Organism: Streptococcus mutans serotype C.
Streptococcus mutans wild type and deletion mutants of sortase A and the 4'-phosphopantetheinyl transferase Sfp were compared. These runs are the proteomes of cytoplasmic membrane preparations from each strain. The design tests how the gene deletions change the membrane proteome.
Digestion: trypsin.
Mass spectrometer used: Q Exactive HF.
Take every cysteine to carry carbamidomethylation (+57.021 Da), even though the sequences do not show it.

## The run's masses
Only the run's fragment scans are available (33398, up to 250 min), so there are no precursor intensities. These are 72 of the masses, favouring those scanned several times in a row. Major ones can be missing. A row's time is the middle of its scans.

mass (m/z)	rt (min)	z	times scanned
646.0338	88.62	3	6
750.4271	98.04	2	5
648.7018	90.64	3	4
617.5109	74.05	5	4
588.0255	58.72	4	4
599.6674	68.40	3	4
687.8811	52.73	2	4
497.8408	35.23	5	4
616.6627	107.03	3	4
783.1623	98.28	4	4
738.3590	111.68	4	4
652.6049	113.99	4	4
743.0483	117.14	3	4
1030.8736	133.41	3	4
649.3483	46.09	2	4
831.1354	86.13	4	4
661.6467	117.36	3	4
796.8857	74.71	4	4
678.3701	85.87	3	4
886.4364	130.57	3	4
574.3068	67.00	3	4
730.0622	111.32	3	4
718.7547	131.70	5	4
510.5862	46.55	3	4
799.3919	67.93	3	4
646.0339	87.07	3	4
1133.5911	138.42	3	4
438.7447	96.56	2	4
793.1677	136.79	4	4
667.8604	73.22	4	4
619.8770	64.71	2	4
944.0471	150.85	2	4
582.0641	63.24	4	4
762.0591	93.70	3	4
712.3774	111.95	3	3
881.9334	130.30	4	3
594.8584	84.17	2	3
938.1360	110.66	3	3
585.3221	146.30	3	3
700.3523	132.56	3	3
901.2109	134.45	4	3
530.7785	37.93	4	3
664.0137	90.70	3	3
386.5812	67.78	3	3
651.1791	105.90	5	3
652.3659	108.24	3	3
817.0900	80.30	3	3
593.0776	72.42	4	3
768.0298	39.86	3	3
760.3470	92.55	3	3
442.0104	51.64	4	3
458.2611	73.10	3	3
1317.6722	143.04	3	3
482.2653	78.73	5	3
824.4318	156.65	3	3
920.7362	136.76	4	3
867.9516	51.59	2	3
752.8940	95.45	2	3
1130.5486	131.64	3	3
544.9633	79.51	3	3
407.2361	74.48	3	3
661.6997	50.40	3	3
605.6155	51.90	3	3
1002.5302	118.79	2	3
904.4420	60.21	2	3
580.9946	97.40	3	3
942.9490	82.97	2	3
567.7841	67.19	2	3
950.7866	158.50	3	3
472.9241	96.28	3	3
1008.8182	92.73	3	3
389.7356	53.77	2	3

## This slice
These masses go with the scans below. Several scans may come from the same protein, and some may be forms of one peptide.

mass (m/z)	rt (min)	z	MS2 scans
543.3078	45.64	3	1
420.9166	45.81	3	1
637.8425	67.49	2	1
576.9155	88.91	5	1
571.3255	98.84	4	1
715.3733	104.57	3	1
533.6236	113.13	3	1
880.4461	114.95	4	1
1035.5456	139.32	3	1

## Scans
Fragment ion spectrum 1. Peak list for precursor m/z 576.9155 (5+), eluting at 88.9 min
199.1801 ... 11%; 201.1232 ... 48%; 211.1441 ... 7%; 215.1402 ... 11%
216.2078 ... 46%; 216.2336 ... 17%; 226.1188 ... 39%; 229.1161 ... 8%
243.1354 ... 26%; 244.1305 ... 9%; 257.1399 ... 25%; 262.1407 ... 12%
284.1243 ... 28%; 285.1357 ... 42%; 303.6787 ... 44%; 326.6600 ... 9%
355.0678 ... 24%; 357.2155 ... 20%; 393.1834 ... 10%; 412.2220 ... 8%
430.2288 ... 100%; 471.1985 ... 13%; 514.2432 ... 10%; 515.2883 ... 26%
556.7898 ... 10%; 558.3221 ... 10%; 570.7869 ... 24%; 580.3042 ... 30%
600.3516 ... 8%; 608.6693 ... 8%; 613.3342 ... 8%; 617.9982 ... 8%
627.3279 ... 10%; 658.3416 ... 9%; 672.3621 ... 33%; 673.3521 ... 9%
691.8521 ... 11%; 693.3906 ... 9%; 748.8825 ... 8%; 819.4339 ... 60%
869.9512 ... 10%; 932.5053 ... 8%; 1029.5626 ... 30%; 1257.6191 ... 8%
Match: HFADKADIELLEIKDIPIFNKPADK
Reliability: high
Next best: none found
From: NAD(P)H-dependent oxidoreductase (IGS65_002800, A0AAX1K3X4)
Fragment matches: y4 (430.2288) | y7 (819.4339) | int. DI-CO (201.1232) | b2 (285.1357) | y6 (672.3621) | y9 (1029.5626) | b15^3 (580.3042) | int. PAD (284.1243) | int. IE (243.1354) | y9^2 (515.2883) | a2 (257.1399) | b10^2 (570.7869) | b4 (471.1985) | y2 (262.1407) | b12^2 (691.8521) | int. IE-CO (215.1402) | b7^2 (393.1834) | b11^2 (627.3279) | b9^2 (514.2432) | b15^2 (869.9512) | y5 (558.3221) | y2-H2O (244.1305) | b6-H2O^2 (326.6600) | y12^2 (693.3906) | b16^3 (617.9982) | int. PIFNK (600.3516) | int. DI (229.1161) | y4-H2O (412.2220) | int. IP (211.1441)

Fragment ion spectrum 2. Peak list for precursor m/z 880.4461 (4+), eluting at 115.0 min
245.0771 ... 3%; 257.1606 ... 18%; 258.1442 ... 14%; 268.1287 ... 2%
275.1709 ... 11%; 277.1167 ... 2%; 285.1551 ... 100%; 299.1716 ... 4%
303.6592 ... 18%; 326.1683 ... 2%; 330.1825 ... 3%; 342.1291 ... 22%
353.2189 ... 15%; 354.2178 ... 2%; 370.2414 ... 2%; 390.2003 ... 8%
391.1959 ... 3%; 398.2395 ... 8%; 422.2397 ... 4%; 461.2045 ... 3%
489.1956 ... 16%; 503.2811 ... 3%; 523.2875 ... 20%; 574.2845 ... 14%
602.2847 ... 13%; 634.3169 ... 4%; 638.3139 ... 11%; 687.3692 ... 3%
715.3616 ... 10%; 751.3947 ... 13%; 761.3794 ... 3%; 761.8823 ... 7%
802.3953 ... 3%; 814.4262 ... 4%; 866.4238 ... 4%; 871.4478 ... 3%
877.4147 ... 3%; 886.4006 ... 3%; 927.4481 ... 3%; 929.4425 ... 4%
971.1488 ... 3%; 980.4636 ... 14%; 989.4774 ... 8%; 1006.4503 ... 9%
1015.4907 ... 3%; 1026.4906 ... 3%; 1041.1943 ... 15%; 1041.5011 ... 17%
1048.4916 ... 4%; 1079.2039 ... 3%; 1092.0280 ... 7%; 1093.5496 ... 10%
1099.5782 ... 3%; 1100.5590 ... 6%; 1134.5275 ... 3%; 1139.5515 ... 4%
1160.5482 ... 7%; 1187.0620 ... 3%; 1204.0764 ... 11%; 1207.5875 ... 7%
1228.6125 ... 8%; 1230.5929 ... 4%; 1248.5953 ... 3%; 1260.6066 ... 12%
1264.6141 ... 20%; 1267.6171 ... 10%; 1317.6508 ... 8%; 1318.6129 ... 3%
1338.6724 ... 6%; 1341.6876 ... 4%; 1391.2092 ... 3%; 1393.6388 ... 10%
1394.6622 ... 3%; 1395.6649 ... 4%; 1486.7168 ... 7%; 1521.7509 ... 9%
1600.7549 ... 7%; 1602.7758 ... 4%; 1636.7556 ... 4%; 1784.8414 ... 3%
Match: ANVLPDEFLLSHSLQAFDKEGNLNDLDTFQK
Reliability: fairly high
Next best: none found
From: NAD(P)H-dependent oxidoreductase (IGS65_002800, A0AAX1K3X4)
Fragment matches: b3 (285.1551) | int. PDE (342.1291) | y11 (1264.6141) | y4 (523.2875) | a3 (257.1606) | int. PDEF (489.1956) | y2-NH3 (258.1442) | y8 (980.4636) | int. PDEFL (602.2847) | y6 (751.3947) | y22^2 (1260.6066) | y5 (638.3139) | y2 (275.1709) | y21^2 (1204.0764) | y9 (1093.5496) | int. PDEFLL (715.3616) | y12 (1393.6388) | y13 (1521.7509) | b4 (398.2395) | int. EFL (390.2003) | y10 (1207.5875) | y20^2 (1160.5482) | y19^2 (1092.0280) | y3 (422.2397) | y14 (1636.7556) | y7 (866.4238) | y13^2 (761.3794) | int. FDK (391.1959) | int. DE (245.0771) | a4 (370.2414) | int. LPD (326.1683) | b3-NH3 (268.1287) | int. EF (277.1167)

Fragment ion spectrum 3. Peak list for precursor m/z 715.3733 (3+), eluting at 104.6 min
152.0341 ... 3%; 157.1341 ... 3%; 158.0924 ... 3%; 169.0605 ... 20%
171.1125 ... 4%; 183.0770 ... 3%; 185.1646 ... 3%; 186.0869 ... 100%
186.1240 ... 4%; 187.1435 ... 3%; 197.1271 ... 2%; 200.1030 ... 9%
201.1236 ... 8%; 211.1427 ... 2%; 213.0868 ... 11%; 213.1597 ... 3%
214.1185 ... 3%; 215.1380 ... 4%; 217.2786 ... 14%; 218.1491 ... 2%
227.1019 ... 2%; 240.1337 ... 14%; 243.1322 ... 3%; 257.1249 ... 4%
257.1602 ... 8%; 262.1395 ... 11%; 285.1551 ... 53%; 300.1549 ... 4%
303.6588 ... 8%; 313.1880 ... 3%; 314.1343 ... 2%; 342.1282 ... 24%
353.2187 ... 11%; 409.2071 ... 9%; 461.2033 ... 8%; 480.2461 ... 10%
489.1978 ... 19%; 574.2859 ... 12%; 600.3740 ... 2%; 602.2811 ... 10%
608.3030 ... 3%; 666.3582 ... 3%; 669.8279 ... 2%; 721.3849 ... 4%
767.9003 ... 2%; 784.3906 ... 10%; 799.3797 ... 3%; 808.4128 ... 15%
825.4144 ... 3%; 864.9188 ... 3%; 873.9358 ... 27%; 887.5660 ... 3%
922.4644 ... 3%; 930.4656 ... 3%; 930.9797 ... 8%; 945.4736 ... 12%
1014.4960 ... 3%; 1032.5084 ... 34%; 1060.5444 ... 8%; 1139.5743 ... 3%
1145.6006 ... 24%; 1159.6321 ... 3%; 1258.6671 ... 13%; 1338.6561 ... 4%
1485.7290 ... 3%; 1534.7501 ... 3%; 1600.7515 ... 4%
Match: ANVLPDEFLLSHSLQAFDK
Reliability: high
Next best: none found
From: NAD(P)H-dependent oxidoreductase (IGS65_002800, A0AAX1K3X4)
Fragment matches: b2 (186.0869) | b3 (285.1551) | y9 (1032.5084) | y15^2 (873.9358) | y10 (1145.6006) | int. PDE (342.1282) | b2-NH3 (169.0605) | int. PDEF (489.1978) | y7 (808.4128) | y11 (1258.6671) | y8 (945.4736) | int. PD (213.0868) | y2 (262.1395) | int. PDEFL (602.2811) | y4 (480.2461) | y3 (409.2071) | int. QA (200.1030) | int. LS (201.1236) | a3 (257.1602) | y6 (721.3849) | int. NV-CO (186.1240) | int. NV (214.1185) | y15-H2O^2 (864.9188) | int. VL (213.1597) | y16^2 (930.4656) | y9-H2O (1014.4960) | a2 (158.0924) | y14^2 (825.4144) | y5 (608.3030) | int. VL-CO (185.1646) | int. LQA (313.1880) | y13^2 (767.9003) | int. LP (211.1427)

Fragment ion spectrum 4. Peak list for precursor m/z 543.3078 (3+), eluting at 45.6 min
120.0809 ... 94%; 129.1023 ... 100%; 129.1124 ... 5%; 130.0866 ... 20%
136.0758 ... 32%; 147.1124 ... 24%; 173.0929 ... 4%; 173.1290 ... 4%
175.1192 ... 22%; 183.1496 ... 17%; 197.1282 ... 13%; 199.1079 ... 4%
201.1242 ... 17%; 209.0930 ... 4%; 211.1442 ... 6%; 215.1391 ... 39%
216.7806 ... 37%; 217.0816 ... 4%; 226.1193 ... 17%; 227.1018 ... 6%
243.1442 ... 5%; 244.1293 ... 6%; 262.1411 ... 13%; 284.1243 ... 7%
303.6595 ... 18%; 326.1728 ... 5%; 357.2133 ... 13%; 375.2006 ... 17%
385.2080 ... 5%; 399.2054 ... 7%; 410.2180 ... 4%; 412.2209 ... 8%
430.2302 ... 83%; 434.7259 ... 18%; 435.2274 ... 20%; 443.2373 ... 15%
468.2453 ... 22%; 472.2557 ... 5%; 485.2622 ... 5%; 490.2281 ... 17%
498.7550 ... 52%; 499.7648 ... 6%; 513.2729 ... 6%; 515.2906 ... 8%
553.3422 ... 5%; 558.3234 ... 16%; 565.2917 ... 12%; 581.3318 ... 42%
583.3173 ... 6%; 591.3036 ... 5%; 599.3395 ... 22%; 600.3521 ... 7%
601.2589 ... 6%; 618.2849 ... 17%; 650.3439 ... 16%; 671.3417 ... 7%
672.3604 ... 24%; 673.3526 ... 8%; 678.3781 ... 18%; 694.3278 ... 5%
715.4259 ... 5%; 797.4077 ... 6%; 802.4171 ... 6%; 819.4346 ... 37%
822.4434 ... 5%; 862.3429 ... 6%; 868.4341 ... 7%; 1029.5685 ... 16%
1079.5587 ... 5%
Against scan 1, this peptide measures about 1252.64 Da lighter. Shared peaks include that scan's y2, y4, y5, y6, y7, y9 and y9^2.
Match: EIKDIPIFNKPADK
Reliability: high
Next best: none found
From: NAD(P)H-dependent oxidoreductase (IGS65_002800, A0AAX1K3X4)
Fragment matches: y1-H2O (129.1023) | Imm-F (120.0809) | y4 (430.2302) | b5-H2O (581.3318) | a2 (215.1391) | y7 (819.4346) | y6 (672.3604) | y1 (147.1124) | b4-H2O (468.2453) | b5 (599.3395) | y1-NH3 (130.0866) | b6-H2O (678.3781) | int. IP-CO (183.1496) | int. IFN (375.2006) | y9 (1029.5685) | y5 (558.3234) | int. IKD (357.2133) | y2 (262.1411) | y9^2 (515.2906) | y4-H2O (412.2209) | int. PAD (284.1243) | int. PIFNK (600.3521) | y7-NH3 (802.4171) | int. IP (211.1442) | y2-H2O (244.1293) | int. DIP (326.1728) | int. NK (243.1442) | int. PIFN (472.2557) | y7^2 (410.2180)

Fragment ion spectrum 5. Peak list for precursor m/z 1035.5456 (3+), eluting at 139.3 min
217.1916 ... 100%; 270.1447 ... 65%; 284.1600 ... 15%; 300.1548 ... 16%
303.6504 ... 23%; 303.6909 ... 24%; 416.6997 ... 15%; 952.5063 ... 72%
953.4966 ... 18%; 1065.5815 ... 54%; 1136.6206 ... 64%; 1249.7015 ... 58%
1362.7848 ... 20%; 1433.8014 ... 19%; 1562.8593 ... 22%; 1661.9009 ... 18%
Match: VSTINNNQELEEAVEALLALGYKTNELK via the M+1 peak
Reliability: low
Next best: none found
From: Holliday junction branch migration complex subunit RuvA (ruvA, Q8CWW3), if the peptide is right
Fragment matches: y8 (952.5063) | b3-H2O (270.1447) | y10 (1136.6206) | y11 (1249.7015) | y9 (1065.5815) | y14 (1562.8593) | y12 (1362.7848) | int. EAV (300.1548)

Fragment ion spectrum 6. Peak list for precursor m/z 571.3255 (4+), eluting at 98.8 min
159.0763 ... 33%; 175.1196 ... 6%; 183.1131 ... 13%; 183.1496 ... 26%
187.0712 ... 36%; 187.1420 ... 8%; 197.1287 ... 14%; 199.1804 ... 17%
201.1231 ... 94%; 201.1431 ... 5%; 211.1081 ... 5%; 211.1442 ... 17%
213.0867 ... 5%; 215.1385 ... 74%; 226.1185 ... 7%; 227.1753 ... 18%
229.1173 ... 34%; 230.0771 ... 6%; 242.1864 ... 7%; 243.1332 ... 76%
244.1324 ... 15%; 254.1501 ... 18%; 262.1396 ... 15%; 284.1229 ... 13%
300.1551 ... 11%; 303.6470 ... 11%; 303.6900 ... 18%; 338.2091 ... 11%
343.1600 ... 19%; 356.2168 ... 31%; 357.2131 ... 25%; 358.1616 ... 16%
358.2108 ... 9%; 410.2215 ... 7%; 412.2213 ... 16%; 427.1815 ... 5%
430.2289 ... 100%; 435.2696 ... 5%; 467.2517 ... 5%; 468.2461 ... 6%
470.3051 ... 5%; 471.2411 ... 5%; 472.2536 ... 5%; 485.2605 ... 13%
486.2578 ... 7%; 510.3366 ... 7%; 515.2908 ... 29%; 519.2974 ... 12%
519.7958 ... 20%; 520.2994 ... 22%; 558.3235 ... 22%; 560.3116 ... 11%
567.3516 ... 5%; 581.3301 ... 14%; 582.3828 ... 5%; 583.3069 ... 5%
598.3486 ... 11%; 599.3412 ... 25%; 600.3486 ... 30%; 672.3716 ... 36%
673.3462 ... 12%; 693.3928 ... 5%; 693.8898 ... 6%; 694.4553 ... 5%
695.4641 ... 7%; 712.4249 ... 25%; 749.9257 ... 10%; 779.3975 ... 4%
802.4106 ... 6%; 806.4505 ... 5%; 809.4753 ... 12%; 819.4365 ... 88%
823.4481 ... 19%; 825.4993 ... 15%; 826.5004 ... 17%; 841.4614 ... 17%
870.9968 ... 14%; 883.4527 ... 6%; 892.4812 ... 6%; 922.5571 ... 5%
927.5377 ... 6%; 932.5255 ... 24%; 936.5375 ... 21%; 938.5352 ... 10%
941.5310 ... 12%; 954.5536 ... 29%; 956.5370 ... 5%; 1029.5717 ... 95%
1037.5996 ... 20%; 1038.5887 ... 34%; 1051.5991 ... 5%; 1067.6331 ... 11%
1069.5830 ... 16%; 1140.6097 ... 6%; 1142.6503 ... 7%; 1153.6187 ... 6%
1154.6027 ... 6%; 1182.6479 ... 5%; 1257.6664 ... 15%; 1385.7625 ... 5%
Compared with scan 1, this peptide measures about 598.27 Da lighter. Shared peaks include scan 1's y2, y4, y5, y6, y7, y9, y9^2 and y12^2.
Match: ADIELLEIKDIPIFNKPADK
Reliability: fairly high
Next best: none found
From: NAD(P)H-dependent oxidoreductase (IGS65_002800, A0AAX1K3X4)
Fragment matches: y4 (430.2289) | y9 (1029.5717) | y7 (819.4365) | y6 (672.3716) | b2 (187.0712) | a2 (159.0763) | int. IEL (356.2168) | int. PIFNK (600.3486) | y9^2 (515.2908) | int. IKD (357.2131) | y8 (932.5255) | y5 (558.3235) | y4-H2O (412.2213) | int. DIE (358.1616) | y2-H2O (244.1324) | y2 (262.1396) | y15^2 (870.9968) | int. PAD (284.1229) | int. ELLE (485.2605) | int. IEL-H2O (338.2091) | b3 (300.1551) | y13^2 (749.9257) | int. PIF (358.2108) | int. EIKD (486.2578) | y10 (1142.6503) | y7^2 (410.2215) | y16^2 (927.5377) | y12^2 M+1 (693.8898) | y7-NH3 (802.4106) | b10 (1140.6097) | int. DIEL (471.2411) | y12^2 (693.3928) | int. PIFN (472.2536) | y12 (1385.7625)

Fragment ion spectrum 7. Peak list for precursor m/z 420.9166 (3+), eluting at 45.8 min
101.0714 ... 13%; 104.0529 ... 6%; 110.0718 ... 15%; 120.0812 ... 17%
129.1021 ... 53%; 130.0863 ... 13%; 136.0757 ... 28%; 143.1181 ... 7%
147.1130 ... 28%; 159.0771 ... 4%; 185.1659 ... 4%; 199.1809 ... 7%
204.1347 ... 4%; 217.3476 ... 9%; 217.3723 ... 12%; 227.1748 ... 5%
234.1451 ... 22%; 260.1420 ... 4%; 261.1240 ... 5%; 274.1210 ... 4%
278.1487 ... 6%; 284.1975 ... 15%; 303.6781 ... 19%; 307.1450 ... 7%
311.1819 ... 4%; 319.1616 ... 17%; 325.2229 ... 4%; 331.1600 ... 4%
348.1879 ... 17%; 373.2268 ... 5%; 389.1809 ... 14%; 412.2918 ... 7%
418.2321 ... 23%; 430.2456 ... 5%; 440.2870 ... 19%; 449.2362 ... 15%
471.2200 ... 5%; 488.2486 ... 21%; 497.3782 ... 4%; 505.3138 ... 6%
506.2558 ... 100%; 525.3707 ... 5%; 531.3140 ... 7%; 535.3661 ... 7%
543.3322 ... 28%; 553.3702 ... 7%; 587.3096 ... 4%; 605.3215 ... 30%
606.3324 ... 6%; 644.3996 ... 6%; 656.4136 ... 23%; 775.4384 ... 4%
Match: MKLIGLVGTNSK
Reliability: high
Next best: none found
From: NAD(P)H-dependent oxidoreductase (IGS65_002800, A0AAX1K3X4)
Fragment matches: y5 (506.2558) | y1-H2O (129.1021) | y6 (605.3215) | b5 (543.3322) | y1 (147.1130) | b6 (656.4136) | y2 (234.1451) | y5-H2O (488.2486) | y3 (348.1879) | y4 (449.2362) | int. LIG (284.1975) | y1-NH3 (130.0863) | int. KLIG (412.2918) | int. LI-CO (199.1809) | Imm-M (104.0529) | b3 (373.2268) | int. LI (227.1748) | y8 (775.4384) | y6-H2O (587.3096) | y3-NH3 (331.1600) | int. GT (159.0771) | b2 (260.1420)
Probable second peptide in the scan: KVPYQLIVGDK, 3+, precursor 420.58. Ions: y3 (319.1616) | b3 (325.2229) | y4 (418.2321) | y5 (531.3140) | y6 (644.3996)

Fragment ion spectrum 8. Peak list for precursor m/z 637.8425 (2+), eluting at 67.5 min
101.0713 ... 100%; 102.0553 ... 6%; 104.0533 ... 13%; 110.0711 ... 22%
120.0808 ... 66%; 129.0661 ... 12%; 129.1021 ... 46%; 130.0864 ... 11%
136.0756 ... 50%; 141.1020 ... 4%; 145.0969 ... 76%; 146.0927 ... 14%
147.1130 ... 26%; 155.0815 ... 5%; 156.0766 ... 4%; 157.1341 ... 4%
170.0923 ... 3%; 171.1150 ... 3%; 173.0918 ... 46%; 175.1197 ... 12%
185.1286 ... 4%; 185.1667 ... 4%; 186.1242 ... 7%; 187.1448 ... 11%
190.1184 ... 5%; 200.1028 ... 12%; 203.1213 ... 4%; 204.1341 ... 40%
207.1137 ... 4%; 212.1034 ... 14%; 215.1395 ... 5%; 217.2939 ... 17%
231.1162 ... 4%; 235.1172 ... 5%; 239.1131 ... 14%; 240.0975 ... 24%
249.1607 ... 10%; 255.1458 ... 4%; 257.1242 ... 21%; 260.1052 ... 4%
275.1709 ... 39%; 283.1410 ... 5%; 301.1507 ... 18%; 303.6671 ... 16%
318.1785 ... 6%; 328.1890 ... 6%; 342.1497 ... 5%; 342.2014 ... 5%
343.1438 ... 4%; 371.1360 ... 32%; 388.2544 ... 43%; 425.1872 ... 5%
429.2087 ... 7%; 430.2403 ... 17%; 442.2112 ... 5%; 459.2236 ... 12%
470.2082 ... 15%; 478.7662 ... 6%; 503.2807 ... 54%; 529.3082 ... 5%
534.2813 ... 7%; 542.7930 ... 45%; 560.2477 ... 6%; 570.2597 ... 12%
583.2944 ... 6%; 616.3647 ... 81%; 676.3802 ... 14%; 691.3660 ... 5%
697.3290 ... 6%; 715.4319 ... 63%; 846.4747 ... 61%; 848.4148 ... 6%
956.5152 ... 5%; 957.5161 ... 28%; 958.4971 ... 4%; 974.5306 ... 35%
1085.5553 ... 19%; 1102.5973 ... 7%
Match: TAQQMVLDLAGK
Reliability: high
Next best: none found
From: Holliday junction branch migration complex subunit RuvA (ruvA, Q8CWW3)
Fragment matches: Imm-Q (101.0713) | y6 (616.3647) | a2 (145.0969) | y7 (715.4319) | y8 (846.4747) | y5 (503.2807) | b2 (173.0918) | y1-H2O (129.1021) | y10-H2O^2 (542.7930) | y4 (388.2544) | y2 (204.1341) | y3 (275.1709) | y9 (974.5306) | y1 (147.1130) | int. QQ (257.1242) | y10-NH3 (1085.5553) | b3 (301.1507) | Imm-M (104.0533) | int. AG (129.0661) | int. MVLD (459.2236) | int. AQ (200.1028) | y1-NH3 (130.0864) | y2-H2O (186.1242) | b4 (429.2087) | y10 (1102.5973) | int. VLD (328.1890) | b5 (560.2477) | y9-H2O^2 (478.7662) | b2-H2O (155.0815) | int. LDL (342.2014) | y9-H2O (956.5152) | b3-H2O (283.1410) | int. LA-CO (157.1341) | int. MV-CO (203.1213) | int. LA (185.1286) | int. MV (231.1162) | int. QM (260.1052)

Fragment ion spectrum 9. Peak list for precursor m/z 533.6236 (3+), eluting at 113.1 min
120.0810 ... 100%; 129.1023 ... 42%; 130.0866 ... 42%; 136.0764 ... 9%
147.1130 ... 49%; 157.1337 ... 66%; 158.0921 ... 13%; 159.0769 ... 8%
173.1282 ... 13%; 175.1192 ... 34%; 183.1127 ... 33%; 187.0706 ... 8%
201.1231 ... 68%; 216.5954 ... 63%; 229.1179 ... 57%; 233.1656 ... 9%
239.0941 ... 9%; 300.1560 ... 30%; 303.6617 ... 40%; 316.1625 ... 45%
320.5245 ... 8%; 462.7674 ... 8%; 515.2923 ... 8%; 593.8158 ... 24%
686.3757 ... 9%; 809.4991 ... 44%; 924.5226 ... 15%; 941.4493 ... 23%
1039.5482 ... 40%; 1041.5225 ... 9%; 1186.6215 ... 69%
Match: LDAIFDDFRLFVK
Reliability: high
Next best: none found
From: NAD(P)H-dependent oxidoreductase (IGS65_002800, A0AAX1K3X4)
Fragment matches: Imm-F (120.0810) | y9 (1186.6215) | a2 (201.1231) | b2 (229.1179) | y1 (147.1130) | y6 (809.4991) | y1-NH3 (130.0866) | y1-H2O (129.1023) | y8 (1039.5482) | b3 (300.1560) | y9^2 (593.8158) | y7 (924.5226) | int. DA (187.0706) | int. DA-CO (159.0769) | y7^2 (462.7674)

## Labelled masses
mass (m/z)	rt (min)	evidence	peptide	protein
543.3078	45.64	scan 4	EIKDIPIFNKPADK	NAD(P)H-dependent oxidoreductase (A0AAX1K3X4)
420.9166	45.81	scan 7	MKLIGLVGTNSK	NAD(P)H-dependent oxidoreductase (A0AAX1K3X4)
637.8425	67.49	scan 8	TAQQMVLDLAGK	ruvA
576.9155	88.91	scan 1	HFADKADIELLEIKDIPIFNKPADK	NAD(P)H-dependent oxidoreductase (A0AAX1K3X4)
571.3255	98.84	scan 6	ADIELLEIKDIPIFNKPADK	NAD(P)H-dependent oxidoreductase (A0AAX1K3X4)
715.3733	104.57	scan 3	ANVLPDEFLLSHSLQAFDK	NAD(P)H-dependent oxidoreductase (A0AAX1K3X4)
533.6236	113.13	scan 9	LDAIFDDFRLFVK	NAD(P)H-dependent oxidoreductase (A0AAX1K3X4)
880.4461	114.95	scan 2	ANVLPDEFLLSHSLQAFDKEGNLNDLDTFQK	NAD(P)H-dependent oxidoreductase (A0AAX1K3X4)
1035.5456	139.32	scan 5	VSTINNNQELEEAVEALLALGYKTNELK via the M+1 peak (uncertain)	ruvA, if the peptide is right

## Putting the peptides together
- Scans 1, 2, 3, 4, 6, 7 and 9: 7 peptides of NAD(P)H-dependent oxidoreductase (IGS65_002800, A0AAX1K3X4). These scans cover residues 1-12, 26-50 and 133-176 of its 200 residues.